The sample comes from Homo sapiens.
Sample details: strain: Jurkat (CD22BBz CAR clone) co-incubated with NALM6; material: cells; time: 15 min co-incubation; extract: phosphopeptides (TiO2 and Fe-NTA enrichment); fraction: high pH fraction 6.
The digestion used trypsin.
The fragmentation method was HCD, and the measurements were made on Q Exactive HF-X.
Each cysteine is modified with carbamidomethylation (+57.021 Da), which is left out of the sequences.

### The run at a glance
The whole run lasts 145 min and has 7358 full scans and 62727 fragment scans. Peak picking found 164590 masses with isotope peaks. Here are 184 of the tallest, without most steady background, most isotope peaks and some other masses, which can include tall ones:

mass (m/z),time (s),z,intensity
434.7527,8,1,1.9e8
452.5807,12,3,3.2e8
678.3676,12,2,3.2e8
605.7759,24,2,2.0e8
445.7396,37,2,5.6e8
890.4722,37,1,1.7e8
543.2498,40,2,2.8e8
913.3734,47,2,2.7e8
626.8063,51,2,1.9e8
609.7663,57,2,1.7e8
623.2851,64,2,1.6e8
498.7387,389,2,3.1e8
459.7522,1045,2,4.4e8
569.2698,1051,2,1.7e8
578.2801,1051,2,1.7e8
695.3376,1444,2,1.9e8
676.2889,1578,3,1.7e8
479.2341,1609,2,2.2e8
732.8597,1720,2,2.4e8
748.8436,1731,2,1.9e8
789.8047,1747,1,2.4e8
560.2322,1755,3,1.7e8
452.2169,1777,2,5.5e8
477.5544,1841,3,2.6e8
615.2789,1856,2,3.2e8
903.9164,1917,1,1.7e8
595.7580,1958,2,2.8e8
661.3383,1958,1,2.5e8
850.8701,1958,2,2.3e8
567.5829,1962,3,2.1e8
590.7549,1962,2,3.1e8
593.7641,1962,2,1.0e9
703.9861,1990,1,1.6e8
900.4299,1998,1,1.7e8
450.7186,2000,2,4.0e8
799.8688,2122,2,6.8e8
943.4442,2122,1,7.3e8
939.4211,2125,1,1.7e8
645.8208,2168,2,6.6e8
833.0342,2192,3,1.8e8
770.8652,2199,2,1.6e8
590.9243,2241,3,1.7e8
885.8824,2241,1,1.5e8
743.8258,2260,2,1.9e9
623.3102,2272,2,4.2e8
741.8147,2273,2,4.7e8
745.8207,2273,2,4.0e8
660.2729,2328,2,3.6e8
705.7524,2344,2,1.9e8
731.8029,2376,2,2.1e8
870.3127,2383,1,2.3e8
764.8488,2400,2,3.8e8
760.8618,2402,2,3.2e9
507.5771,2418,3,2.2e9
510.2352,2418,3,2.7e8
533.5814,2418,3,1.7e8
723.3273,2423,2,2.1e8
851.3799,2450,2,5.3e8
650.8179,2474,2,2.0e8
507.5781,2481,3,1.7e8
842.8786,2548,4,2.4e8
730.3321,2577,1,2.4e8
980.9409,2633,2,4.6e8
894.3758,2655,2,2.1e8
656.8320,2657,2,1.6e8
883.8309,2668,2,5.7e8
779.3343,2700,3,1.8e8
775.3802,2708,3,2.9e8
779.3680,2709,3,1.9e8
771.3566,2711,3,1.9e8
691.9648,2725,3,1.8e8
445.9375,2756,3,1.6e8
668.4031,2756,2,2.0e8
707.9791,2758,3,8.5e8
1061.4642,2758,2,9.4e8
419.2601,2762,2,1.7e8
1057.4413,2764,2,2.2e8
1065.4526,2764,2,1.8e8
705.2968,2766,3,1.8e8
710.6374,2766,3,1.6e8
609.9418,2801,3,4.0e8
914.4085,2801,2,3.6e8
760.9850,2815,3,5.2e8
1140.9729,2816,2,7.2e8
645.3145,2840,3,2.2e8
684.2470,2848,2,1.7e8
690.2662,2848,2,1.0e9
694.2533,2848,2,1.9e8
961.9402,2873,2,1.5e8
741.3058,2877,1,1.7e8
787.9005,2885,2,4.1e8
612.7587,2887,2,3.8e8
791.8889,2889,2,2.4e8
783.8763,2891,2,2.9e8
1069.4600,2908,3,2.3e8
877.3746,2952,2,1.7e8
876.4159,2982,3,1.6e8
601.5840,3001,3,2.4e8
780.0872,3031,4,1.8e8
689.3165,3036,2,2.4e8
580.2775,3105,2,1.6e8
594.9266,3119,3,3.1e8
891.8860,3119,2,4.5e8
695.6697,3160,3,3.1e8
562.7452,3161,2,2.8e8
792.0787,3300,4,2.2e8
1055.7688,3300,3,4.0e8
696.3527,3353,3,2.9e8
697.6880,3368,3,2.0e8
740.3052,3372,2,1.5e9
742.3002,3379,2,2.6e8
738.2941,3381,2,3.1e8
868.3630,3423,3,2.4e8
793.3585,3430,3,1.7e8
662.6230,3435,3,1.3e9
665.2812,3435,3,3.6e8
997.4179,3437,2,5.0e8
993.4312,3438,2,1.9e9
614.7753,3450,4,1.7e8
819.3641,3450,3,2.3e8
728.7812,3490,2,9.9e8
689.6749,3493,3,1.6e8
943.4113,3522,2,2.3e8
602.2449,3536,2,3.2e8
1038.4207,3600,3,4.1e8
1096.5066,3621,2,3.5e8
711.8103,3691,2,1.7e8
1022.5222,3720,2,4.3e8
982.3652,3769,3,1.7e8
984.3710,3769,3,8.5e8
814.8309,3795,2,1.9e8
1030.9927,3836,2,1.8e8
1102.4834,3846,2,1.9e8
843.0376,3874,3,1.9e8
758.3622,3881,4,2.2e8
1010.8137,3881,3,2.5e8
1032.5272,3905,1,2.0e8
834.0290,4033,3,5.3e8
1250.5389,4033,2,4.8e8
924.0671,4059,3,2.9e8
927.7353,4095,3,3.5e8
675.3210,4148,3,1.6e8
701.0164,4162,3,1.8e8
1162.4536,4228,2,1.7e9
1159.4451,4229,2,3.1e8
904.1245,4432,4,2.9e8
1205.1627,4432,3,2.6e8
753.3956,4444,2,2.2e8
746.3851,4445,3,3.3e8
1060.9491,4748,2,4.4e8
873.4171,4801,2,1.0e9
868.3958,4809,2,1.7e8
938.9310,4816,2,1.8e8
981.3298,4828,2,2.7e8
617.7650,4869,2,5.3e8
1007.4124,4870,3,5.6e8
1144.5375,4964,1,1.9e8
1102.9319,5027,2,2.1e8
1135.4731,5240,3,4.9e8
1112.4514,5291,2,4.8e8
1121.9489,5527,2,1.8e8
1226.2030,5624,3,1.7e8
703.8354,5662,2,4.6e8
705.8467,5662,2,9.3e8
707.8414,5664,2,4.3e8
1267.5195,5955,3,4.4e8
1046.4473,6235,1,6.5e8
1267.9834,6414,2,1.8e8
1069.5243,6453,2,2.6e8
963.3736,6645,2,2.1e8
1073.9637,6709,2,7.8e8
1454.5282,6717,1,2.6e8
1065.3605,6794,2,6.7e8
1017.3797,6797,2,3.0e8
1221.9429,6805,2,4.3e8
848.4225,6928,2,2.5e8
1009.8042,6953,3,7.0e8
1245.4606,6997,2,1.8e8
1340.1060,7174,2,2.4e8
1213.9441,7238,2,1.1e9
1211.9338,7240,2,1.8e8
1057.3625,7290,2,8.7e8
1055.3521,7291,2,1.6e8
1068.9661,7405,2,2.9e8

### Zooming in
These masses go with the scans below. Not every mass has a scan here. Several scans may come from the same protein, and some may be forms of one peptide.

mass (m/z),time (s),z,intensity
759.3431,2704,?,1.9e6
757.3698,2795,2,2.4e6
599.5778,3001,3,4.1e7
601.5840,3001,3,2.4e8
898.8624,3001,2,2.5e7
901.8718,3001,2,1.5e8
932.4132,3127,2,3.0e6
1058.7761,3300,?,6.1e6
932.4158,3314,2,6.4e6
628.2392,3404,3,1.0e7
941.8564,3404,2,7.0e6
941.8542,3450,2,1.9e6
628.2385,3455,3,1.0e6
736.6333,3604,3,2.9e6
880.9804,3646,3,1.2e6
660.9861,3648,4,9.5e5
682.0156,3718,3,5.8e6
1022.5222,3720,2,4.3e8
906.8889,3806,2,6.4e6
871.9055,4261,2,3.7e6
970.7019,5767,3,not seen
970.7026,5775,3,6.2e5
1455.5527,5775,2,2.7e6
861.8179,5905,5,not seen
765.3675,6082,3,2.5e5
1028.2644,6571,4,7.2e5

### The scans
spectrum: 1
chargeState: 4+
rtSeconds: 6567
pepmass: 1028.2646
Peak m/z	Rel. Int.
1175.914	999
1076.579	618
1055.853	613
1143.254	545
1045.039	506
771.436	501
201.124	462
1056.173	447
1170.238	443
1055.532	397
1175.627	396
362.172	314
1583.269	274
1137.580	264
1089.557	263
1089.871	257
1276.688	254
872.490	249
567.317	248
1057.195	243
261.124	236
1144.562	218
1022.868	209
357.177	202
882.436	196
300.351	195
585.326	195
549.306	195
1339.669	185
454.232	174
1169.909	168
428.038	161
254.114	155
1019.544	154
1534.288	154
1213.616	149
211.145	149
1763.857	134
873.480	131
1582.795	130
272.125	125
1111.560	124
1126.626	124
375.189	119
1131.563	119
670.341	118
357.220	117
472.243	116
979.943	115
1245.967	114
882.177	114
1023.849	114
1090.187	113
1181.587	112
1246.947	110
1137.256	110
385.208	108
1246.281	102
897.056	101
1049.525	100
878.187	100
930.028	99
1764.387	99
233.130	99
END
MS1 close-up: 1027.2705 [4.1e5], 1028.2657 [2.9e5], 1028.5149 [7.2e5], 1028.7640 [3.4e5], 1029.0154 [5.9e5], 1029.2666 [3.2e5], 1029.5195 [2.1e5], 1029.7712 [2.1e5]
Assignments: 771.436 is y7, 872.490 is y8 +T, 1019.544 is y9 +F, 1076.579 is y10 +G, 1175.627 is y11 +V, 1276.688 is y12 +T, 1045.039 is y20²⁺, 1582.795 is y30²⁺, 1055.532 is y30³⁺, 1175.914 is y33³⁺ +PYT, 1213.616 is y34³⁺ +I, 1245.967 is y35³⁺ +P, 201.124 is b2 +TV, 375.189 is b4 +SS, 472.243 is b5 +P, 585.326 is b6 +I, 357.177 is b4-H2O, 454.232 is b5-H2O, 567.317 is b6-H2O, 211.145 is internal-PI, 233.130 is internal-PY-CO, 254.114 is internal-SSP-H2O, 261.124 is internal-PY, 272.125 is internal-SSP, 362.172 is internal-PYT, 385.208 is internal-SSPI
Putative peptide: TVSSPIPYTPS(ph)PSSSRPISPGLSYASHTVGFTPPTSLTR [35%]; alternatively TVSSPIPYTPSPSSSRPIS(ph)PGLSYASHTVGFTPPTSLTR [20%]; alternatively TVSSPIPYT(ph)PSPSSSRPISPGLSYASHTVGFTPPTSLTR [10%]; alternatively TVSSPIPYTPSPS(ph)SSRPISPGLSYASHTVGFTPPTSLTR [5%]; alternatively something unlisted [30%]
Too few site-determining ions to place the modification firmly.

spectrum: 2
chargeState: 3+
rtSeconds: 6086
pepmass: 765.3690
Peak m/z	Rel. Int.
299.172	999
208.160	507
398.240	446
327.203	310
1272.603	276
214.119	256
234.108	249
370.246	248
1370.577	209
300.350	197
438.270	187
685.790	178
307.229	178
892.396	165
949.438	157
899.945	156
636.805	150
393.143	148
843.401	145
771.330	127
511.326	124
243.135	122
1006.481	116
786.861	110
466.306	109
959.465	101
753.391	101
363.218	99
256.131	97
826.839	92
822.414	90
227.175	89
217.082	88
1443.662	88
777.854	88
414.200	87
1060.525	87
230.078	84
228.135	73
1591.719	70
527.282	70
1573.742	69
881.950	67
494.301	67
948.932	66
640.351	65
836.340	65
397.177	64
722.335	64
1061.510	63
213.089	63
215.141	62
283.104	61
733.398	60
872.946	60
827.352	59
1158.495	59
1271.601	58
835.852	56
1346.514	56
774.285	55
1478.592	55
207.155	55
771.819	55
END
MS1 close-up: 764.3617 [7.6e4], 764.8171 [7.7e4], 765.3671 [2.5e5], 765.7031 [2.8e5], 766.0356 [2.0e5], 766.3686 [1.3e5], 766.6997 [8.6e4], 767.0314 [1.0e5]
Assignments: 208.160 is y2 +GK(+4), 307.229 is y3 +V, 438.270 is y4 +M, 753.391 is y6 +WE, 1158.495 is y9 +THS(ph), 1370.577 is y11 +PD, 685.790 is y11²⁺, 771.330 is y13²⁺ +GN, 835.852 is y14²⁺ +E, 892.396 is y15²⁺ +L, 948.932 is y16²⁺ +L, 299.172 is b3 +AIN, 398.240 is b4 +V, 511.326 is b5 +L, 822.414 is y7-H3PO4, 959.465 is y8-H3PO4, 1060.525 is y9-H3PO4, 1272.603 is y11-H3PO4, 636.805 is y11-H3PO4²⁺, 1443.662 is y13-H3PO4, 722.335 is y13-H3PO4²⁺, 786.861 is y14-H3PO4²⁺, 826.839 is y14-H2O²⁺, 843.401 is y15-H3PO4²⁺, 899.945 is y16-H3PO4²⁺, 494.301 is b5-NH3, 370.246 is a4, 213.089 is internal-PD, 214.119 is internal-NV, 215.141 is internal-LE-CO, 217.082 is internal-DT, 227.175 is internal-LL, 228.135 is internal-IN, 243.135 is internal-LE, 327.203 is internal-INV, 414.200 is internal-LEGN
Putative peptide: AINVLLEGNPDTHS(ph)WEMVGK(+4) [95%]

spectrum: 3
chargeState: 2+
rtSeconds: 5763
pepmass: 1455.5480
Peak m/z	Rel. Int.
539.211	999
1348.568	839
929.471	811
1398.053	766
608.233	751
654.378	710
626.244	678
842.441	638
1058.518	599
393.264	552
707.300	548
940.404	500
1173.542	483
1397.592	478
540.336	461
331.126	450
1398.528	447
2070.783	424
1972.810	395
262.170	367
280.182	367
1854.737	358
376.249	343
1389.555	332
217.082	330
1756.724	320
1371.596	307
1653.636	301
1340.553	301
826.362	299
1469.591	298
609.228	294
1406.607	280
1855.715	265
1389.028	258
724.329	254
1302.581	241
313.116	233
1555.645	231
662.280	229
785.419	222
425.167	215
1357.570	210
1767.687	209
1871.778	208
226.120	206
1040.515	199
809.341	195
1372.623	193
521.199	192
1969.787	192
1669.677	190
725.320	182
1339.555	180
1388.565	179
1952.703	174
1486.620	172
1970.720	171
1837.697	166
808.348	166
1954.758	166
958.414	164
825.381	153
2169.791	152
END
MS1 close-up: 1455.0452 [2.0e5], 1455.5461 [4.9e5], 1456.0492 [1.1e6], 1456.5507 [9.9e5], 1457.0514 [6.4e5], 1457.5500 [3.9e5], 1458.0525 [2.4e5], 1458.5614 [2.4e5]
Assignments: 280.182 is y2 +EK(+4), 393.264 is y3 +L, 540.336 is y4 +F, 654.378 is y5 +N, 785.419 is y6 +M, 842.441 is y7 +G, 929.471 is y8 +S, 1058.518 is y9 +E, 1173.542 is y10 +D, 1302.581 is y11 +E, 1469.591 is y12 +S(ph), 1952.703 is y16, 226.120 is b2 +QP, 958.414 is b9, 262.170 is y2-H2O, 1040.515 is y9-H2O, 1371.596 is y12-H3PO4, 1486.620 is y13-H3PO4, 1653.636 is y14-H3PO4, 1767.687 is y15-H3PO4, 2070.783 is y18-H3PO4, 425.167 is b4-NH3, 539.211 is b5-NH3, 626.244 is b6-NH3, 724.329 is b7-H2O, 725.320 is b7-NH3, 825.381 is b8-H2O, 826.362 is b8-NH3, 940.404 is b9-H2O, 217.082 is internal-SE, 313.116 is internal-SEN-H2O, 331.126 is internal-SEN
Putative peptide: QPSENSVTDSNS(ph)DS(ph)EDESGMNFLEK(+4) [80%]; alternatively QPSENSVTDS(ph)NSDS(ph)EDESGMNFLEK(+4) [15%]
Too few site-determining ions to place the modification firmly.

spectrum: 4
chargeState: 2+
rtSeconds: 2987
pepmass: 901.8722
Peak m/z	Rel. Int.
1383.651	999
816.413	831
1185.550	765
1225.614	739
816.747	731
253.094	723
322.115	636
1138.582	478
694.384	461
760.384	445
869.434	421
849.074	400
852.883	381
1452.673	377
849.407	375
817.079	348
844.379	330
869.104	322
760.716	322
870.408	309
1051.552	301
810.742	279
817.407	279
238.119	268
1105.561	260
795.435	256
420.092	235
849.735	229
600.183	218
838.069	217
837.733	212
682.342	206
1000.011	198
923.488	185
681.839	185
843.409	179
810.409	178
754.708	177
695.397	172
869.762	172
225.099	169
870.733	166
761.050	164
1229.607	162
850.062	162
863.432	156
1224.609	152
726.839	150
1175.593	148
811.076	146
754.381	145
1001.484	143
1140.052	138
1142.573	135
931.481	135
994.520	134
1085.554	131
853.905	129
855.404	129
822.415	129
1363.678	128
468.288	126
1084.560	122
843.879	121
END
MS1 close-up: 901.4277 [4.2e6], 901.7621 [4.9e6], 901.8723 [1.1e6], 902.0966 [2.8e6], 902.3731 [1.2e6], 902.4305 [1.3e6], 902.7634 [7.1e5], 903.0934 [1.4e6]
Assignments: 1185.550 is y10, 1383.651 is y12 +PT, 253.094 is b2 +DH, 420.092 is b3 +S(ph), 1452.673 is y13-H3PO4, 726.839 is y13-H3PO4²⁺, 322.115 is b3-H3PO4, 600.183 is b5-H2O, 225.099 is a2, 852.883 is p-H3PO4²⁺
Putative peptide: DHS(ph)PTPSVFNSDEER(+6) [60%]; alternatively something unlisted [40%]

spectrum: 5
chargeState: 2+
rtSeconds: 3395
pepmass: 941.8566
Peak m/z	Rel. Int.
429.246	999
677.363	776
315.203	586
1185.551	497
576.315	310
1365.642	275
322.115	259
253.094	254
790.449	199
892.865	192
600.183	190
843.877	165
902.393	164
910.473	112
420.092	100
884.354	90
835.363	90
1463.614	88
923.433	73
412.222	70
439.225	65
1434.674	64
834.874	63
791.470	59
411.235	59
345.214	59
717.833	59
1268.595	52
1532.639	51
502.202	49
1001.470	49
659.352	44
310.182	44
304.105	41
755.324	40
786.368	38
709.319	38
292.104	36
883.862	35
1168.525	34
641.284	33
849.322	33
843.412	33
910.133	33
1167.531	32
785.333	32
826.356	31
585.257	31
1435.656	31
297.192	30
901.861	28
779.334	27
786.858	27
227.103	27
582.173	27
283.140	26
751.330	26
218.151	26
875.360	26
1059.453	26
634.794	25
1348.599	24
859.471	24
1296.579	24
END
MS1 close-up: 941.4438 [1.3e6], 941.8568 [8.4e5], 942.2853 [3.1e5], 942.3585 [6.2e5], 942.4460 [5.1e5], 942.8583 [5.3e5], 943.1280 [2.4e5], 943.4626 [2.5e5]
Assignments: 310.182 is y2 +ER(+6), 439.225 is y3 +E, 641.284 is y5 +SD, 755.324 is y6 +N, 902.393 is y7 +F, 1001.470 is y8 +V, 1185.551 is y10 +PS, 1463.614 is y12 +PT(ph), 253.094 is b2 +DH, 420.092 is b3 +S(ph), 1167.531 is y10-H2O, 1168.525 is y10-NH3, 1268.595 is y11-H3PO4, 634.794 is y11-H3PO4²⁺, 1365.642 is y12-H3PO4, 1532.639 is y13-H3PO4, 322.115 is b3-H3PO4, 600.183 is b5-H3PO4, 892.865 is p-H3PO4²⁺
Putative peptide: DHS(ph)PT(ph)PSVFNSDEER(+6) [99%]

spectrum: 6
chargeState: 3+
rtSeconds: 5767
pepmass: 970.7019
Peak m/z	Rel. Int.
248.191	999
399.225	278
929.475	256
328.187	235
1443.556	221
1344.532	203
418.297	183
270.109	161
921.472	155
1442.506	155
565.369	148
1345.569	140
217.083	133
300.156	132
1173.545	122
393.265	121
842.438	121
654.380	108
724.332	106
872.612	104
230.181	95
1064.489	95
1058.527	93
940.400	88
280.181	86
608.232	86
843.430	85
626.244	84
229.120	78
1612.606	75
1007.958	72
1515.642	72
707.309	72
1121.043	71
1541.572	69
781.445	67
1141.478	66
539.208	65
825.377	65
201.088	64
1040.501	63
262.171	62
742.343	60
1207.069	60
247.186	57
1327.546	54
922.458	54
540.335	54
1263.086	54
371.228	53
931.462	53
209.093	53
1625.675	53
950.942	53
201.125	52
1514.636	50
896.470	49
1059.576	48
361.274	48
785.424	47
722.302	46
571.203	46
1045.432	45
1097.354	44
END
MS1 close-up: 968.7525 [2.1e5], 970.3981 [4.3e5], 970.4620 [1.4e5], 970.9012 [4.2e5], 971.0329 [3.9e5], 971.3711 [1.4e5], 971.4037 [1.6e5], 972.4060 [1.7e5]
Assignments: 280.181 is y2 +EK(+4), 393.265 is y3 +L, 540.335 is y4 +F, 654.380 is y5 +N, 785.424 is y6 +M, 842.438 is y7 +G, 929.475 is y8 +S, 1058.527 is y9 +E, 1173.545 is y10 +D, 742.343 is b7, 262.171 is y2-H2O, 1040.501 is y9-H2O, 209.093 is b2-NH3, 539.208 is b5-NH3, 626.244 is b6-NH3, 724.332 is b7-H2O, 825.377 is b8-H2O, 940.400 is b9-H2O, 1141.478 is b11-H3PO4
Putative peptide: QPSENSVTDS(ph)NS(ph)DSEDESGMNFLEK(+4) [20%]; alternatively QPSENSVT(ph)DSNS(ph)DSEDESGMNFLEK(+4) [20%]; alternatively QPSENSVTDSNS(ph)DS(ph)EDESGMNFLEK(+4) [15%]; alternatively QPSENSVTDS(ph)NSDS(ph)EDESGMNFLEK(+4) [15%]; alternatively something unlisted [30%]
Too few site-determining ions to place the modification firmly.

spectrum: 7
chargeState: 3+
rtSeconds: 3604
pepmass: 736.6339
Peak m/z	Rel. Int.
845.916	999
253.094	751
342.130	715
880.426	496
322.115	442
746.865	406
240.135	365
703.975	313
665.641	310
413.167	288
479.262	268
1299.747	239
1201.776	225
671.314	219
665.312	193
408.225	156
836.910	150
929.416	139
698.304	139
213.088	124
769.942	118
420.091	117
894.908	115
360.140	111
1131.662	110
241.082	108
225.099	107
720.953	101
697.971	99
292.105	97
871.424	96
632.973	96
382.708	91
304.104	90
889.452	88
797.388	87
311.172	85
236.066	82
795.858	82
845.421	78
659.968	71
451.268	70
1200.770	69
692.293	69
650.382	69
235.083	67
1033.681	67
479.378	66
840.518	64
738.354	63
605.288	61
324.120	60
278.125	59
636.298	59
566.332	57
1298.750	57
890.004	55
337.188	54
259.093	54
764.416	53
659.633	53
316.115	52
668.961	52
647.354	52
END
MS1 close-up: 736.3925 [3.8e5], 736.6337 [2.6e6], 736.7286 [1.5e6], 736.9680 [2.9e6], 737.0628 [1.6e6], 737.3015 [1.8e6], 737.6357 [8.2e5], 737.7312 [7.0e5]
Against scan 5, this peptide measures about 325.18 Da heavier. The peaks in common include scan 5's b2 and b3. Shifted by that mass: that scan's y3 to 764.416 (y5 here).
Assignments: 764.416 is y5, 382.708 is y5²⁺, 795.858 is y12²⁺, 894.908 is y14²⁺ +PT, 253.094 is b2 +DH, 420.091 is b3 +S(ph), 605.288 is y9-H3PO4²⁺, 746.865 is y12-H3PO4²⁺, 797.388 is y13-H3PO4²⁺, 845.916 is y14-H3PO4²⁺, 929.416 is y15-H3PO4²⁺, 235.083 is b2-H2O, 322.115 is b3-H3PO4, 225.099 is a2, 703.975 is p-H3PO4³⁺
Putative peptide: DHS(ph)PTPSVFNS(ph)DEER(+6)YR(+6) [80%]; alternatively DHS(ph)PTPS(ph)VFNSDEER(+6)YR(+6) [10%]
Too few site-determining ions to place the modification firmly.

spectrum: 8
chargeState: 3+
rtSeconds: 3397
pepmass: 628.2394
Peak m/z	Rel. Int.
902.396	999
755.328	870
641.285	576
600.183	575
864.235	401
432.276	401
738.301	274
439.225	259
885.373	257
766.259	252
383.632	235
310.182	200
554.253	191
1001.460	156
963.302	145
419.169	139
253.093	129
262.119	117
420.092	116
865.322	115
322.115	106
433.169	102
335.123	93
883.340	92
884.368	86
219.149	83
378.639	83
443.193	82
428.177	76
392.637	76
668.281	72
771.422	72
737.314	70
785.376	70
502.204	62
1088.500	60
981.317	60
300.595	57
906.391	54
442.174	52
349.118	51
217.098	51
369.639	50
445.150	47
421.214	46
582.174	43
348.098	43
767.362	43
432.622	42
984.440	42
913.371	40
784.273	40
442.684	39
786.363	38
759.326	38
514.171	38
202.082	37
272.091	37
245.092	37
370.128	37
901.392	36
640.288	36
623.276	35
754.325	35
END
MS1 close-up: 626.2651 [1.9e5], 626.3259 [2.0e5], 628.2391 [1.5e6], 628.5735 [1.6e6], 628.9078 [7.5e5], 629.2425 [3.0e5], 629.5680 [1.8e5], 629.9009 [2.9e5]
Same neutral mass as scan 5, in a different charge state and at about the same time. The peaks in common include scan 5's b2, b3, y2, y3, y5, y6, y7 and y8.
Assignments: 310.182 is y2 +ER(+6), 439.225 is y3 +E, 554.253 is y4 +D, 641.285 is y5 +S, 755.328 is y6 +N, 902.396 is y7 +F, 1001.460 is y8 +V, 1088.500 is y9 +S, 253.093 is b2 +DH, 420.092 is b3 +S(ph), 981.317 is b8, 421.214 is y3-H2O, 623.276 is y5-H2O, 737.314 is y6-H2O, 738.301 is y6-NH3, 885.373 is y7-NH3, 443.193 is y7-NH3²⁺, 984.440 is y8-NH3, 322.115 is b3-H3PO4, 419.169 is b4-H3PO4, 600.183 is b5-H3PO4, 300.595 is b5-H3PO4²⁺, 349.118 is b6-H3PO4²⁺, 784.273 is b7-H3PO4, 864.235 is b7-H2O, 392.637 is b7-H3PO4²⁺, 432.622 is b7-H2O²⁺, 883.340 is b8-H3PO4, 963.302 is b8-H2O, 442.174 is b8-H3PO4²⁺, 202.082 is internal-NS, 262.119 is internal-FN
Putative peptide: DHS(ph)PT(ph)PSVFNSDEER(+6) [99%]

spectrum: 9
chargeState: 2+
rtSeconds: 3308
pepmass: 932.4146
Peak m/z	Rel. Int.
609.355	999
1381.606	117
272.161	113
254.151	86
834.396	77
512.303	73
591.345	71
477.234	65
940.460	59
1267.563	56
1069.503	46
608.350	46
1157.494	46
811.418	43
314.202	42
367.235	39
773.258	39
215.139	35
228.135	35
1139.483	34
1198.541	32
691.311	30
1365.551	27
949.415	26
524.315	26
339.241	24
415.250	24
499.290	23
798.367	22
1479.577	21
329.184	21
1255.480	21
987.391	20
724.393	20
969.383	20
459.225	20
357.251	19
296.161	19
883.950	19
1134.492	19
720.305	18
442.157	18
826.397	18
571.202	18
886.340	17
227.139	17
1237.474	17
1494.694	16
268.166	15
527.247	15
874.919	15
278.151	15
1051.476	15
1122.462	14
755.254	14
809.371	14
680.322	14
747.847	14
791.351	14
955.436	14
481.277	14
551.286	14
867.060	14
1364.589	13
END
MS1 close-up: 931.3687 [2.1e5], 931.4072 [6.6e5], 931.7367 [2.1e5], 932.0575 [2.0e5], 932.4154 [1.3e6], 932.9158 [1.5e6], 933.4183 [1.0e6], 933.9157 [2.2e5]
Assignments: 314.202 is y2 +YK(+4), 415.250 is y3 +T, 512.303 is y4 +P, 609.355 is y5 +P, 724.393 is y6 +D, 811.418 is y7 +S, 940.460 is y8 +E, 1069.503 is y9 +E, 1198.541 is y10 +E, 1365.551 is y11 +S(ph), 1479.577 is y12 +N, 272.161 is b3 +VAT, 499.290 is b5 +LN, 1255.480 is b11, 591.345 is y5-H2O, 1267.563 is y11-H3PO4, 1381.606 is y12-H3PO4, 691.311 is y12-H3PO4²⁺, 1494.694 is y13-H3PO4, 747.847 is y13-H3PO4²⁺, 798.367 is y14-H3PO4²⁺, 254.151 is b3-H2O, 367.235 is b4-H2O, 481.277 is b5-H2O, 826.397 is b8-H3PO4, 955.436 is b9-H3PO4, 1157.494 is b11-H3PO4, 1237.474 is b11-H2O, 215.139 is internal-TL, 228.135 is internal-LN, 278.151 is internal-PPT-H2O, 296.161 is internal-PPT, 329.184 is internal-TLN, 459.225 is internal-PPTY
Putative peptide: VATLNS(ph)EEESDPPTYK(+4) [99%]

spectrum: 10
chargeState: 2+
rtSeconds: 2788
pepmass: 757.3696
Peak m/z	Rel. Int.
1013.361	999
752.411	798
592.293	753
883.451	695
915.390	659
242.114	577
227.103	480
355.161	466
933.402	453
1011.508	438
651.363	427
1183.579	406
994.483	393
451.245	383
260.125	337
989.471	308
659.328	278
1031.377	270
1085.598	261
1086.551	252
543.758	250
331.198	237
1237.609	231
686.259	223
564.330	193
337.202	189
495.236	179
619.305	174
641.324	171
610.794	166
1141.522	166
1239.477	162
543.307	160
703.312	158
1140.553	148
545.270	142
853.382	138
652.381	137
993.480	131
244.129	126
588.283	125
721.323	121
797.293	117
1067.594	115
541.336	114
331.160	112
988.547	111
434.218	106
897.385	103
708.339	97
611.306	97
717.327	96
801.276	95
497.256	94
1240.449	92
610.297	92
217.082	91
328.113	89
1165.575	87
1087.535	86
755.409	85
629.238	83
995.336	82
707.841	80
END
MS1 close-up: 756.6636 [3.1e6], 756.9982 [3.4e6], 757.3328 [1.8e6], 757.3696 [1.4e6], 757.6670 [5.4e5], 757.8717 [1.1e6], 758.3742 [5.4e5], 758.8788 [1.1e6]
Assignments: 331.198 is y3 +PSK, 541.336 is y5 +PL, 708.339 is y6 +S(ph), 989.471 is y9 +PPS, 495.236 is y9²⁺, 1183.579 is y11 +PP, 592.293 is y11²⁺, 260.125 is b3 +STA, 331.160 is b4 +A, 988.547 is y10-H3PO4, 1085.598 is y11-H3PO4, 1165.575 is y11-H2O, 543.307 is y11-H3PO4²⁺, 619.305 is y12-NH3²⁺, 242.114 is b3-H2O, 244.129 is internal-TAA
Putative peptide: STAAPPPPSS(ph)PLPSK [90%]; alternatively STAAPPPPS(ph)SPLPSK [10%]
Too few site-determining ions to place the modification firmly.

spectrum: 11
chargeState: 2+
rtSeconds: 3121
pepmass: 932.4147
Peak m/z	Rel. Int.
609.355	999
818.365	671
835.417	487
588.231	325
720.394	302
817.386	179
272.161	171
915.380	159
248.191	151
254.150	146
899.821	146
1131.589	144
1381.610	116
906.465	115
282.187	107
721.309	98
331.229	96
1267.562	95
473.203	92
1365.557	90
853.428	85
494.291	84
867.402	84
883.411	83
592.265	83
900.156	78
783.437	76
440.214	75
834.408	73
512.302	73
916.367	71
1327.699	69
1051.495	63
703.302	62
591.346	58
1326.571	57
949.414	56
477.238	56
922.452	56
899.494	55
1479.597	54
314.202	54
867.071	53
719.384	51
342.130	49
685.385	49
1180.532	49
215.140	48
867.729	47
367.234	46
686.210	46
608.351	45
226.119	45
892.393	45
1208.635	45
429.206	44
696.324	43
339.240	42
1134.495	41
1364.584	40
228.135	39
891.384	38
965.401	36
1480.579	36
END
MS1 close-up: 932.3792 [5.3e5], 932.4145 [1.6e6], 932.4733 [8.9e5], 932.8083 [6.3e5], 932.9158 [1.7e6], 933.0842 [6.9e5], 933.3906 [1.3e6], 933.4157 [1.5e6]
The same precursor as scan 9, but 3 min earlier. A modification may sit on another residue here, which would move the fragments between the two sites. Shared peaks include scan 9's b3, y2, y4, y5, y11 and y12.
Assignments: 314.202 is y2 +YK(+4), 512.302 is y4 +PT, 609.355 is y5 +P, 891.384 is y7 +S(ph)D, 1365.557 is y11, 1479.597 is y12 +N, 272.161 is b3 +VAT, 494.291 is y4-H2O, 591.346 is y5-H2O, 922.452 is y8-H3PO4, 1051.495 is y9-H3PO4, 1180.532 is y10-H3PO4, 1267.562 is y11-H3PO4, 1381.610 is y12-H3PO4, 254.150 is b3-H2O, 367.234 is b4-H2O
Putative peptide: VATLNSEEES(ph)DPPTYK(+4) [98%]

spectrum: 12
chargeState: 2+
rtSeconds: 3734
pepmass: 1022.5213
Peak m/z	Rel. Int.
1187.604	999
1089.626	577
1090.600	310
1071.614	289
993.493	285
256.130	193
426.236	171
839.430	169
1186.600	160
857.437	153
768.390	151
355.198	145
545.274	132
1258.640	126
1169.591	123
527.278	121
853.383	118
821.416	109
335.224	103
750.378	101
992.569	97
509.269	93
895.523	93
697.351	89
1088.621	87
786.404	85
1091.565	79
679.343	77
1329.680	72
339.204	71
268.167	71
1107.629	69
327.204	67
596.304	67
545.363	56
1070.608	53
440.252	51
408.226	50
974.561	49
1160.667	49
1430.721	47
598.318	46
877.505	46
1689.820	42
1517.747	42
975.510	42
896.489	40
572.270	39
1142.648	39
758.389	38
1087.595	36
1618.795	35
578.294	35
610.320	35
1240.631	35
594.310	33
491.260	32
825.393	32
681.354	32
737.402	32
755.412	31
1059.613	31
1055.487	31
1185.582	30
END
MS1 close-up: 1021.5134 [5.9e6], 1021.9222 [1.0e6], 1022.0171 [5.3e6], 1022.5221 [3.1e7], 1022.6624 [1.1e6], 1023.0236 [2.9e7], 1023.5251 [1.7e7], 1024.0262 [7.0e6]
Assignments: 335.224 is y3 +PSK(+4), 545.363 is y5 +PL, 993.493 is y9, 1187.604 is y11 +PP, 594.310 is y11²⁺, 1258.640 is y12 +A, 1329.680 is y13 +A, 1430.721 is y14 +T, 1517.747 is y15 +S, 1618.795 is y16 +T, 1689.820 is y17 +A, 256.130 is b3 +SPA, 355.198 is b4 +V, 426.236 is b5 +A, 527.278 is b6 +T, 786.404 is b9 +STA, 857.437 is b10 +A, 895.523 is y9-H3PO4, 992.569 is y10-H3PO4, 1089.626 is y11-H3PO4, 1169.591 is y11-H2O, 1160.667 is y12-H3PO4, 1240.631 is y12-H2O, 750.378 is y15-H2O²⁺, 408.226 is b5-H2O, 509.269 is b6-H2O, 596.304 is b7-H2O, 697.351 is b8-H2O, 768.390 is b9-H2O, 839.430 is b10-H2O, 327.204 is a4, 268.167 is internal-PAV, 339.204 is internal-PAVA, 440.252 is internal-PAVAT
Putative peptide: SPAVATSTAAPPPPSS(ph)PLPSK(+4) [80%]; alternatively SPAVATSTAAPPPPS(ph)SPLPSK(+4) [20%]
Too few site-determining ions to place the modification firmly.

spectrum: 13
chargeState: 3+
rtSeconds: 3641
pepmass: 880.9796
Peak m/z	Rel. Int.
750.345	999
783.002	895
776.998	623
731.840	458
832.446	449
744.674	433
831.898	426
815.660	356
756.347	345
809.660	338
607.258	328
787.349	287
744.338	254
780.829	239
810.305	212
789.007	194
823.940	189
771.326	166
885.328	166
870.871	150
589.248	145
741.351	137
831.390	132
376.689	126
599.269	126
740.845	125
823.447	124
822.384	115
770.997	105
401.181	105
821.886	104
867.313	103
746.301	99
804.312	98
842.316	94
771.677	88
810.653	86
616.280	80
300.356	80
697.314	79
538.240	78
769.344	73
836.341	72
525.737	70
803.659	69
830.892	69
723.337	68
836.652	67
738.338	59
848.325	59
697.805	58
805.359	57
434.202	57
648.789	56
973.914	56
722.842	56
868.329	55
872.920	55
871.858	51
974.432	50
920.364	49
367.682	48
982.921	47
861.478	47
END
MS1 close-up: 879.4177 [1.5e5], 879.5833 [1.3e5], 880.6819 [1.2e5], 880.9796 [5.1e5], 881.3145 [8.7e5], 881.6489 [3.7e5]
Assignments: 376.689 is y5²⁺, 434.202 is y6²⁺ +D, 401.181 is b3 +ERD, 538.240 is b4 +H, 367.682 is y5-H2O²⁺, 525.737 is y8-H3PO4²⁺, 599.269 is y9-H3PO4²⁺, 780.829 is y12-H3PO4²⁺, 607.258 is b5-H3PO4, 885.328 is b7-H3PO4, 848.325 is p-H3PO4³⁺
Putative peptide: ERDHS(ph)PT(ph)PS(ph)VFNS(ph)DEERYR [85%]; alternatively something unlisted [15%]

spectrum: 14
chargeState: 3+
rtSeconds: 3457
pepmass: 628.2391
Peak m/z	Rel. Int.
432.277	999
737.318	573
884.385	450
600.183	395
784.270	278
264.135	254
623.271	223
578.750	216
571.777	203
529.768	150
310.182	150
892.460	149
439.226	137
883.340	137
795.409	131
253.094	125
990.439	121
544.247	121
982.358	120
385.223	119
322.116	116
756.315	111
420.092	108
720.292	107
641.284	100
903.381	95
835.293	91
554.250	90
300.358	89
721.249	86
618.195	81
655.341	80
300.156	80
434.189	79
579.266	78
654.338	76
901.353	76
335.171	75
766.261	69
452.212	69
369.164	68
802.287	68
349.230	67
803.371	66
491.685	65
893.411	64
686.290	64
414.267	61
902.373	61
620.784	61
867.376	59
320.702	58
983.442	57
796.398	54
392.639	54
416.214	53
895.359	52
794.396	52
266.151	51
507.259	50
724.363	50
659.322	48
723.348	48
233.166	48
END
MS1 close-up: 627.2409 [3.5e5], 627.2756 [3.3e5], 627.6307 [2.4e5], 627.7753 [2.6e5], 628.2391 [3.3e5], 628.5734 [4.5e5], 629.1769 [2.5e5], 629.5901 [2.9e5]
Same precursor as scan 8. A modification may sit on another residue here, which would move the fragments between the two sites. Recurring here: that scan's b2, b3, y2, y3 and y4.
Assignments: 310.182 is y2 +ER(+6), 439.226 is y3 +E, 554.250 is y4 +D, 721.249 is y5 +S(ph), 835.293 is y6 +N, 982.358 is y7 +F, 491.685 is y7²⁺, 253.094 is b2 +DH, 420.092 is b3 +S(ph), 618.195 is b5 +PT, 802.287 is b7 +PS, 901.353 is b8 +V, 623.271 is y5-H3PO4, 737.318 is y6-H3PO4, 369.164 is y6-H3PO4²⁺, 884.385 is y7-H3PO4, 983.442 is y8-H3PO4, 322.116 is b3-H3PO4, 600.183 is b5-H2O, 784.270 is b7-H2O, 392.639 is b7-H2O²⁺, 803.371 is b8-H3PO4, 883.340 is b8-H2O
Putative peptide: DHS(ph)PTPSVFNS(ph)DEER(+6) [98%]

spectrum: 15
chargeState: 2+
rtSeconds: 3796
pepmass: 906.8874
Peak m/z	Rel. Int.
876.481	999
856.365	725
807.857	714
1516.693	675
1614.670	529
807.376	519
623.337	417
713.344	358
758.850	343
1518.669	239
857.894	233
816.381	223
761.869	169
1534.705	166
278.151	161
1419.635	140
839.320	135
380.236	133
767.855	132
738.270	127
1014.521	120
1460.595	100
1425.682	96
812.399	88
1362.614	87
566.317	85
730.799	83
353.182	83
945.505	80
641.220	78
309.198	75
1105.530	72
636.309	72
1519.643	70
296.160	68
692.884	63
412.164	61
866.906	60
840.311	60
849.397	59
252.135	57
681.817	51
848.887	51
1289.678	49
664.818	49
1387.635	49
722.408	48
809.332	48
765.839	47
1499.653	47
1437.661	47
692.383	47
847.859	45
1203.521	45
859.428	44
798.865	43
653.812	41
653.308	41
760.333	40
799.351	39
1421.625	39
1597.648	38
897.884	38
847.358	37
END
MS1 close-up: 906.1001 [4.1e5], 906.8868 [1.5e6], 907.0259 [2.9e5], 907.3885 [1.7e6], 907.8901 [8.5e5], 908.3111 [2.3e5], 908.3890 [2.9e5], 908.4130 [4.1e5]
Assignments: 309.198 is y2 +QR(+6), 380.236 is y3 +A, 566.317 is y4 +W, 623.337 is y5 +G, 722.408 is y6 +V, 876.481 is y8 +PG, 1203.521 is y10 +CS(ph), 1460.595 is y12 +PC, 730.799 is y12²⁺, 1614.670 is y14 +PG, 856.365 is y15²⁺ +P, 296.160 is b3 +TPP, 353.182 is b4 +G, 945.505 is y9-H3PO4, 1105.530 is y10-H3PO4, 1362.614 is y12-H3PO4, 681.817 is y12-H3PO4²⁺, 1419.635 is y13-H3PO4, 1516.693 is y14-H3PO4, 1597.648 is y14-NH3, 758.850 is y14-H3PO4²⁺, 807.376 is y15-H3PO4²⁺, 847.358 is y15-H2O²⁺, 278.151 is b3-H2O, 839.320 is b8-H3PO4, 857.894 is p-H3PO4²⁺, 897.884 is p-H2O²⁺, 252.135 is internal-PPG, 412.164 is internal-PGPC, 847.859 is y15-H2O²⁺ isotope
Putative peptide: TPPGPCCS(ph)PGVGWAQR(+6) [99%]

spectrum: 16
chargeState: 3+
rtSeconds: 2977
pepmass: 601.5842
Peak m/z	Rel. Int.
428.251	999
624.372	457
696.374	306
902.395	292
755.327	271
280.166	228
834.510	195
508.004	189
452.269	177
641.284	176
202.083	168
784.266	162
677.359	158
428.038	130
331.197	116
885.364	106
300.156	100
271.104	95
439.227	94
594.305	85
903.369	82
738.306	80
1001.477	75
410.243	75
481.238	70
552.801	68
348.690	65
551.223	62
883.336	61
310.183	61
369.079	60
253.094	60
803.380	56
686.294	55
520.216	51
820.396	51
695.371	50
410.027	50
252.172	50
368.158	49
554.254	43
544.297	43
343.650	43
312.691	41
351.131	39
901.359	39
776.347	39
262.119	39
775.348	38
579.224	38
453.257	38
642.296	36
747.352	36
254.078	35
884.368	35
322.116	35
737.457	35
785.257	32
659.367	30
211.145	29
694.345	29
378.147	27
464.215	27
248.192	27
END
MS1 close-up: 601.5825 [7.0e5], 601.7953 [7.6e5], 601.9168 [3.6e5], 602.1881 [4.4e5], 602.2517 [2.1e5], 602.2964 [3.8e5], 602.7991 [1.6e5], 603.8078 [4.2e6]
Against scan 14, the neutral mass is about 79.96 Da lighter. Recurring here: that scan's b2, b8, y2, y3 and y4. Moved by the same mass: that scan's y5 to 641.284, y6 to 755.327, y7 to 902.395.
Assignments: 310.183 is y2 +ER(+6), 439.227 is y3 +E, 554.254 is y4 +D, 641.284 is y5 +S, 755.327 is y6 +N, 902.395 is y7 +F, 1001.477 is y8 +V, 253.094 is b2 +DH, 901.359 is b8, 738.306 is y6-NH3, 884.368 is y7-H2O, 885.364 is y7-NH3, 322.116 is b3-H3PO4, 520.216 is b5-H3PO4, 784.266 is b7-H2O, 803.380 is b8-H3PO4, 883.336 is b8-H2O
Putative peptide: DHS(ph)PTPSVFNSDEER(+6) [65%]; alternatively DHSPT(ph)PSVFNSDEER(+6) [30%]
Too few site-determining ions to place the modification firmly.

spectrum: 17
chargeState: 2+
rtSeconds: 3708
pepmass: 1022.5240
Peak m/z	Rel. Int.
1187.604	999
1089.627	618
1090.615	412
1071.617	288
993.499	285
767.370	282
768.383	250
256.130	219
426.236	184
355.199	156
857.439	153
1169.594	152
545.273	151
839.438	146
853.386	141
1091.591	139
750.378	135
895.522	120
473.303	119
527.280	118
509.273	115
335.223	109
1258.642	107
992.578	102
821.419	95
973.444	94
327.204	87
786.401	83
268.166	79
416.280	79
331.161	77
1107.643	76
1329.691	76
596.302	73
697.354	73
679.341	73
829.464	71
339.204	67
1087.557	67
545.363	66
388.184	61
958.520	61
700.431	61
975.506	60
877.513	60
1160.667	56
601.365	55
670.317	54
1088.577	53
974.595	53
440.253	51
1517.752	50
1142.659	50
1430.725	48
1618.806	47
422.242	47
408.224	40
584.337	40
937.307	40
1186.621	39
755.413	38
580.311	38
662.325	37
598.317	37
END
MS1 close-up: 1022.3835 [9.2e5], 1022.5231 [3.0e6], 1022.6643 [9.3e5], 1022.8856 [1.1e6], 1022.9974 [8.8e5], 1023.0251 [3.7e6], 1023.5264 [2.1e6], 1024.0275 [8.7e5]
Assignments: 335.223 is y3 +PSK(+4), 545.363 is y5 +PL, 993.499 is y9, 1187.604 is y11 +PP, 1258.642 is y12 +A, 1329.691 is y13 +A, 1430.725 is y14 +T, 1517.752 is y15 +S, 1618.806 is y16 +T, 256.130 is b3 +SPA, 355.199 is b4 +V, 426.236 is b5 +A, 527.280 is b6 +T, 786.401 is b9 +STA, 857.439 is b10 +A, 895.522 is y9-H3PO4, 992.578 is y10-H3PO4, 1089.627 is y11-H3PO4, 1169.594 is y11-H2O, 1160.667 is y12-H3PO4, 750.378 is y15-H2O²⁺, 408.224 is b5-H2O, 509.273 is b6-H2O, 596.302 is b7-H2O, 697.354 is b8-H2O, 327.204 is a4, 268.166 is internal-PAV, 331.161 is internal-STAA, 339.204 is internal-PAVA, 440.253 is internal-PAVAT
Putative peptide: SPAVATSTAAPPPPSS(ph)PLPSK(+4) [80%]; alternatively SPAVATSTAAPPPPS(ph)SPLPSK(+4) [20%]
Too few site-determining ions to place the modification firmly.

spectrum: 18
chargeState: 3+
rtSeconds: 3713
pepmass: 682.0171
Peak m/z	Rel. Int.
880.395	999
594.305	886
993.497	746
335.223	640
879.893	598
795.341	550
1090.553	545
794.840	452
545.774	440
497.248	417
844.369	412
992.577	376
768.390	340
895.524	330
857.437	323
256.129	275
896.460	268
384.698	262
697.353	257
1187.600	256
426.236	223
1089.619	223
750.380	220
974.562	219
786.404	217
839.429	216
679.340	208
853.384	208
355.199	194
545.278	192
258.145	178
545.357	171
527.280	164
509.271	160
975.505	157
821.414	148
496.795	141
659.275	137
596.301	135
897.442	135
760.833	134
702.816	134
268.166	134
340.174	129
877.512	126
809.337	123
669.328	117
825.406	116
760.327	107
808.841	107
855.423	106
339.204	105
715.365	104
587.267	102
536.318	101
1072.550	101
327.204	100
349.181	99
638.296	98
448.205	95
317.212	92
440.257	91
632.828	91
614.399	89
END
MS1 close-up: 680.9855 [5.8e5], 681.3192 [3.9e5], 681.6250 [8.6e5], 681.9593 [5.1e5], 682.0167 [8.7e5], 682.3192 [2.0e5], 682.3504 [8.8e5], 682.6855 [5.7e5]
Assignments: 335.223 is y3 +PSK(+4), 545.357 is y5 +PL, 993.497 is y9, 497.248 is y9²⁺, 1090.553 is y10 +P, 545.774 is y10²⁺, 1187.600 is y11 +P, 594.305 is y11²⁺, 256.129 is b3 +SPA, 355.199 is b4 +V, 426.236 is b5 +A, 527.280 is b6 +T, 715.365 is b8 +ST, 786.404 is b9 +A, 857.437 is b10 +A, 317.212 is y3-H2O, 895.524 is y9-H3PO4, 992.577 is y10-H3PO4, 1072.550 is y10-H2O, 496.795 is y10-H3PO4²⁺, 1089.619 is y11-H3PO4, 750.380 is y15-H2O²⁺, 509.271 is b6-H2O, 596.301 is b7-H2O, 697.353 is b8-H2O, 768.390 is b9-H2O, 839.429 is b10-H2O, 327.204 is a4, 268.166 is internal-PAV, 339.204 is internal-PAVA
Putative peptide: SPAVATSTAAPPPPSS(ph)PLPSK(+4) [80%]; alternatively SPAVATSTAAPPPPS(ph)SPLPSK(+4) [20%]
Too few site-determining ions to place the modification firmly.

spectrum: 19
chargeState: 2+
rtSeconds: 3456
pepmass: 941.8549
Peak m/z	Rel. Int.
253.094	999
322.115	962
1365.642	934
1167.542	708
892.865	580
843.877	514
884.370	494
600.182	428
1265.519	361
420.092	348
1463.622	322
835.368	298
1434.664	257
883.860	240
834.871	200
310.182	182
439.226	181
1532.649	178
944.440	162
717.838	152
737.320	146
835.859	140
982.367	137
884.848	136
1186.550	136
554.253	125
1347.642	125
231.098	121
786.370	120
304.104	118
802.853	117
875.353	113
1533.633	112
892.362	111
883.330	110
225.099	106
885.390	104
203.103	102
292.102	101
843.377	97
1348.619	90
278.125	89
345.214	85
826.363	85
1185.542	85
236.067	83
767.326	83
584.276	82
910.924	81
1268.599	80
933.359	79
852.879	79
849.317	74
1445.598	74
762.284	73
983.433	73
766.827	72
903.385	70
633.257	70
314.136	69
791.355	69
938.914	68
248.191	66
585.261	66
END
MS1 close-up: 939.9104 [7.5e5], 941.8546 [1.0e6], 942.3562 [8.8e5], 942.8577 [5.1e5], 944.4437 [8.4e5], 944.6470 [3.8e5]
The same neutral mass as scan 14, in a different charge state and at about the same time. Shared peaks include that scan's b2, b3, y2, y3, y4 and y7.
Assignments: 310.182 is y2 +ER(+6), 439.226 is y3 +E, 554.253 is y4 +D, 982.367 is y7 +FNS(ph), 1265.519 is y10 +PSV, 633.257 is y10²⁺, 1463.622 is y12 +PT, 253.094 is b2 +DH, 420.092 is b3 +S(ph), 737.320 is y6-H3PO4, 1167.542 is y10-H3PO4, 584.276 is y10-H3PO4²⁺, 1268.599 is y11-H3PO4, 1365.642 is y12-H3PO4, 1445.598 is y12-H2O, 1532.649 is y13-H3PO4, 766.827 is y13-H3PO4²⁺, 322.115 is b3-H3PO4, 600.182 is b5-H2O, 883.330 is b8-H2O, 225.099 is a2, 892.865 is p-H3PO4²⁺, 767.326 is y13-H3PO4²⁺ isotope
Putative peptide: DHS(ph)PTPSVFNS(ph)DEER(+6) [99%]

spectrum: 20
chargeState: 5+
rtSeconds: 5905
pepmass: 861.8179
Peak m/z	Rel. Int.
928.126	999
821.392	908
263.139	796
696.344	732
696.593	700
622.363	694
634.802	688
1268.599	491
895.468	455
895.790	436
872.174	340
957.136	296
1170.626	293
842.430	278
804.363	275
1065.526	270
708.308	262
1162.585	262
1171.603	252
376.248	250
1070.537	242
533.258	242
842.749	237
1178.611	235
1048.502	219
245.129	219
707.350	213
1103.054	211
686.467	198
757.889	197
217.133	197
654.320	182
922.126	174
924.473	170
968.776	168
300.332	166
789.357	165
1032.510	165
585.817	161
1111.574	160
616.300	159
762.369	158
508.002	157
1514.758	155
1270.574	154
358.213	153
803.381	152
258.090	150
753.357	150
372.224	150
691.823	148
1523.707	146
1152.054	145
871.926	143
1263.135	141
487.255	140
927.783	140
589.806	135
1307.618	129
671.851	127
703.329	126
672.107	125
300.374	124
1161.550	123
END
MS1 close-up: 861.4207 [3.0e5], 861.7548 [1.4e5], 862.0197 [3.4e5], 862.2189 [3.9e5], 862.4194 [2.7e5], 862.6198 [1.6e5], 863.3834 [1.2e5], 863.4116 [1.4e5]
Assignments: 622.363 is y6, 789.357 is y7 +S(ph), 1268.599 is y12, 634.802 is y12²⁺, 1070.537 is y20²⁺, 1263.135 is y24²⁺, 842.430 is y24³⁺, 928.126 is y26³⁺ +PC, 957.136 is y27³⁺ +S, 708.308 is b7, 821.392 is b8 +I, 1065.526 is b10 +PF, 533.258 is b10²⁺, 1178.611 is b11 +L, 589.806 is b11²⁺, 1307.618 is b12 +E, 654.320 is b12²⁺, 1523.707 is b14 +ES, 762.369 is b14²⁺, 1170.626 is y12-H3PO4, 585.817 is y12-H3PO4²⁺, 803.381 is b8-H2O, 804.363 is b8-NH3, 1048.502 is b10-NH3, 1161.550 is b11-NH3, 753.357 is b14-H2O²⁺, 217.133 is internal-PF-CO, 245.129 is internal-PF, 258.090 is internal-PC, 358.213 is internal-IPF, 487.255 is internal-PFLE, 616.300 is internal-PFLEE, 703.329 is internal-PFLEES
Putative peptide: NPGSTNHIPFLEESPCGSQISSEHSVIK(+4)PPLGDS(ph)PGSLSR(+6) [90%]

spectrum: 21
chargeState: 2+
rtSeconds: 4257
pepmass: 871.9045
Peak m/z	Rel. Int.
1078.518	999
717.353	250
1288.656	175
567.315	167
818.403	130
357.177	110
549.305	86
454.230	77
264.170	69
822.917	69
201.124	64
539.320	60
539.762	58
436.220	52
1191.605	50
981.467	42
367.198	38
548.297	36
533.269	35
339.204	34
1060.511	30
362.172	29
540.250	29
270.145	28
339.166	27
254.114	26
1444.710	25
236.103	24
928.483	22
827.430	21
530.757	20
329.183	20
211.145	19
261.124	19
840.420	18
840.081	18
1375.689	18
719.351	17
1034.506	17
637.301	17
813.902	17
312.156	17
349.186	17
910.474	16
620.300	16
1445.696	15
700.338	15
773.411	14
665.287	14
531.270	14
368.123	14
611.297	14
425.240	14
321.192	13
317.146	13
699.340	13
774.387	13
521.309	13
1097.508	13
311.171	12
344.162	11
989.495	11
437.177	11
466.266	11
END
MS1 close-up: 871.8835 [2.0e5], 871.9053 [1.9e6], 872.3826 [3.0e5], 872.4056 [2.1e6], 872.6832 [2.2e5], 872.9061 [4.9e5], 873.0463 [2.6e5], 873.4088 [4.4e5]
Assignments: 349.186 is y3 +SSR, 436.220 is y4 +S, 533.269 is y5 +P, 620.300 is y6 +S, 717.353 is y7 +P, 818.403 is y8 +T, 981.467 is y9 +Y, 1078.518 is y10 +P, 539.762 is y10²⁺, 1191.605 is y11 +I, 1288.656 is y12 +P, 1375.689 is y13 +S, 201.124 is b2 +TV, 368.123 is b3 +S(ph), 665.287 is b6 +SPI, 699.340 is y7-H2O, 1060.511 is y10-H2O, 530.757 is y10-H2O²⁺, 1444.710 is y14-H3PO4, 270.145 is b3-H3PO4, 357.177 is b4-H3PO4, 454.230 is b5-H3PO4, 567.315 is b6-H3PO4, 827.430 is b8-H3PO4, 928.483 is b9-H3PO4, 637.301 is a6, 822.917 is p-H3PO4²⁺, 211.145 is internal-PI, 261.124 is internal-PY, 344.162 is internal-PYT-H2O, 362.172 is internal-PYT
Putative peptide: TVS(ph)SPIPYTPSPSSSR [90%]

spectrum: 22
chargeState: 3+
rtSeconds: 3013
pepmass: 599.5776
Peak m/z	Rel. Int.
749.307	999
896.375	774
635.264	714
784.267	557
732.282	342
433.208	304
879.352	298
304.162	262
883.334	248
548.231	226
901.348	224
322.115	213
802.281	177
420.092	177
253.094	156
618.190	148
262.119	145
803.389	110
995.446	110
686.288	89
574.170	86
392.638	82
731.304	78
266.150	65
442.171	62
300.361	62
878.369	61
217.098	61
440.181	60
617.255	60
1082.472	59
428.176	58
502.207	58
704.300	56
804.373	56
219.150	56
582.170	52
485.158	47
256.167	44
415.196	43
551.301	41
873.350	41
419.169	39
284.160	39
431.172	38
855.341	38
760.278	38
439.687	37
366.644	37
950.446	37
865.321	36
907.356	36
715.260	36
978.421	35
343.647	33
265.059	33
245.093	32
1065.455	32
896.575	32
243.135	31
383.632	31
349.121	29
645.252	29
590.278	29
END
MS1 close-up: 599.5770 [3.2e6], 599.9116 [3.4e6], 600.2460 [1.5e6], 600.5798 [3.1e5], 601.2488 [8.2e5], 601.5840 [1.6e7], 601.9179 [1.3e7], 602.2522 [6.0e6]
Against scan 19, the neutral mass is about 85.98 Da lighter. Recurring here: scan 19's b2 and b3. Moved by the same mass: that scan's y7 to 896.375.
Assignments: 304.162 is y2 +ER, 433.208 is y3 +E, 548.231 is y4 +D, 635.264 is y5 +S, 749.307 is y6 +N, 896.375 is y7 +F, 995.446 is y8 +V, 1082.472 is y9 +S, 253.094 is b2 +DH, 420.092 is b3 +S(ph), 618.190 is b5 +PT, 802.281 is b7 +PS, 901.348 is b8 +V, 415.196 is y3-H2O, 617.255 is y5-H2O, 731.304 is y6-H2O, 732.282 is y6-NH3, 366.644 is y6-NH3²⁺, 878.369 is y7-H2O, 879.352 is y7-NH3, 439.687 is y7-H2O²⁺, 440.181 is y7-NH3²⁺, 978.421 is y8-NH3, 1065.455 is y9-NH3, 322.115 is b3-H3PO4, 419.169 is b4-H3PO4, 349.121 is b6-H2O²⁺, 704.300 is b7-H3PO4, 784.267 is b7-H2O, 392.638 is b7-H2O²⁺, 883.334 is b8-H2O, 442.171 is b8-H2O²⁺, 950.446 is b9-H3PO4, 873.350 is a8, 262.119 is internal-FN, 265.059 is internal-S(ph)P, 266.150 is internal-PSV-H2O, 284.160 is internal-PSV
Putative peptide: DHS(ph)PTPSVFNSDEER [98%]

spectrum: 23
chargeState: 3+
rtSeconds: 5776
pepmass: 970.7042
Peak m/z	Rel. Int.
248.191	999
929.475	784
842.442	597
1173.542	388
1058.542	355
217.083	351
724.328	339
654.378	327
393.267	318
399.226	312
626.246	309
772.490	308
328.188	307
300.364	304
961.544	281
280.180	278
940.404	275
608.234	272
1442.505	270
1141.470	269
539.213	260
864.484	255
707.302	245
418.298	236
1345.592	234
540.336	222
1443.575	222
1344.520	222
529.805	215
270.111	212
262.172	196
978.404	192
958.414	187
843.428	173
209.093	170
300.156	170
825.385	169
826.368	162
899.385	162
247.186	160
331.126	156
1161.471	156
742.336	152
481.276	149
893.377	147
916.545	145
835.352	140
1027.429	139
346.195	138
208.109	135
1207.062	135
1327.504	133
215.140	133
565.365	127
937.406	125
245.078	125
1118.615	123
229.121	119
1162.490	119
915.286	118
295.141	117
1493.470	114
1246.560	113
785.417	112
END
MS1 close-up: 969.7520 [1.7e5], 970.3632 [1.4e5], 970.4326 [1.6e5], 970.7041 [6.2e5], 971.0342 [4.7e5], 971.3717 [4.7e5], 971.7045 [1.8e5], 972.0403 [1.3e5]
Assignments: 280.180 is y2 +EK(+4), 393.267 is y3 +L, 540.336 is y4 +F, 654.378 is y5 +N, 785.417 is y6 +M, 842.442 is y7 +G, 929.475 is y8 +S, 1173.542 is y10 +DE, 742.336 is b7, 958.414 is b9 +TD, 262.172 is y2-H2O, 208.109 is b2-H2O, 209.093 is b2-NH3, 295.141 is b3-H2O, 539.213 is b5-NH3, 626.246 is b6-NH3, 724.328 is b7-H2O, 825.385 is b8-H2O, 826.368 is b8-NH3, 940.404 is b9-H2O, 1027.429 is b10-H2O, 1141.470 is b11-H2O, 331.126 is internal-SEN
Putative peptide: QPSENSVTDSNS(ph)DS(ph)EDESGMNFLEK(+4) [35%]; alternatively QPSENSVTDS(ph)NS(ph)DSEDESGMNFLEK(+4) [30%]; alternatively QPSENSVTDS(ph)NSDS(ph)EDESGMNFLEK(+4) [15%]; alternatively something unlisted [20%]
Too few site-determining ions to place the modification firmly.

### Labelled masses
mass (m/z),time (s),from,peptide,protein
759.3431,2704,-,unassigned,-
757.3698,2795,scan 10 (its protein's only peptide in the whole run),STAAPPPPSS(ph)PLPSK (site uncertain),UBAP2L (rests on one peptide)
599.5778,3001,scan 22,DHS(ph)PTPSVFNSDEER,FIP1L1
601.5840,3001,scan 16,DHS(ph)PTPSVFNSDEER(+6) (site uncertain),FIP1L1
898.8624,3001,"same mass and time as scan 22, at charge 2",DHS(ph)PTPSVFNSDEER,FIP1L1
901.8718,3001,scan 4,DHS(ph)PTPSVFNSDEER(+6) (uncertain),"FIP1L1, if the peptide is right"
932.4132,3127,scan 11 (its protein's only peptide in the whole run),VATLNSEEES(ph)DPPTYK(+4),HDLBP (rests on one peptide)
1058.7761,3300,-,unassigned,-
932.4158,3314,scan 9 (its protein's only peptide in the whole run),VATLNS(ph)EEESDPPTYK(+4),HDLBP (rests on one peptide)
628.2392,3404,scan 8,DHS(ph)PT(ph)PSVFNSDEER(+6),FIP1L1
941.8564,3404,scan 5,DHS(ph)PT(ph)PSVFNSDEER(+6),FIP1L1
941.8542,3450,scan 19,DHS(ph)PTPSVFNS(ph)DEER(+6),FIP1L1
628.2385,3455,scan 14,DHS(ph)PTPSVFNS(ph)DEER(+6),FIP1L1
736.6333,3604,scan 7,DHS(ph)PTPSVFNS(ph)DEER(+6)YR(+6) (site uncertain),FIP1L1
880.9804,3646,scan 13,ERDHS(ph)PT(ph)PS(ph)VFNS(ph)DEERYR,FIP1L1
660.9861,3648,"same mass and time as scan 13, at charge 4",ERDHS(ph)PT(ph)PS(ph)VFNS(ph)DEERYR,FIP1L1
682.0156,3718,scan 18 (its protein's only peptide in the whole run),SPAVATSTAAPPPPSS(ph)PLPSK(+4) (site uncertain),UBAP2L (rests on one peptide)
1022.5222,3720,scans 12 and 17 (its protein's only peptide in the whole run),SPAVATSTAAPPPPSS(ph)PLPSK(+4) (site uncertain),UBAP2L (rests on one peptide)
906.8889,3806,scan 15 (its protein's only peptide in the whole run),TPPGPCCS(ph)PGVGWAQR(+6),CTU2 (rests on one peptide)
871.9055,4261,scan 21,TVS(ph)SPIPYTPSPSSSR,CCDC6
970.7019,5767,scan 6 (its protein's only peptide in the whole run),QPSENSVTDS(ph)NS(ph)DSEDESGMNFLEK(+4) (only a guess),"CDCA7, if the peptide is right (rests on one peptide)"
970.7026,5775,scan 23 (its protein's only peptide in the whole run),QPSENSVTDSNS(ph)DS(ph)EDESGMNFLEK(+4) (only a guess),"CDCA7, if the peptide is right (rests on one peptide)"
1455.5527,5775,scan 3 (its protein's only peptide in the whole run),QPSENSVTDSNS(ph)DS(ph)EDESGMNFLEK(+4) (site uncertain),CDCA7 (rests on one peptide)
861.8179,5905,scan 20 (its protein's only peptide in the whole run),NPGSTNHIPFLEESPCGSQISSEHSVIK(+4)PPLGDS(ph)PGSLSR(+6),WDR47 (rests on one peptide)
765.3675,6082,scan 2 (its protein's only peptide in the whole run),AINVLLEGNPDTHS(ph)WEMVGK(+4),UBAP2L (rests on one peptide)
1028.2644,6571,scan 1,TVSSPIPYTPS(ph)PSSSRPISPGLSYASHTVGFTPPTSLTR (only a guess),"CCDC6, if the peptide is right"

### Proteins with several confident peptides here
- Scans 2, 10, 12, 17 and 18: 3 peptides of Ubiquitin-associated protein 2-like (UBAP2L, Q14157). These scans cover residues 82-101 and 439-459 of its 1087 residues.
- Scans 5, 7, 8, 13, 14, 16, 19 and 22: 3 peptides of Pre-mRNA 3'-end-processing factor FIP1 (FIP1L1, Q6UN15). These scans cover residues 488-506 of its 594 residues. Scan 4 may belong here too.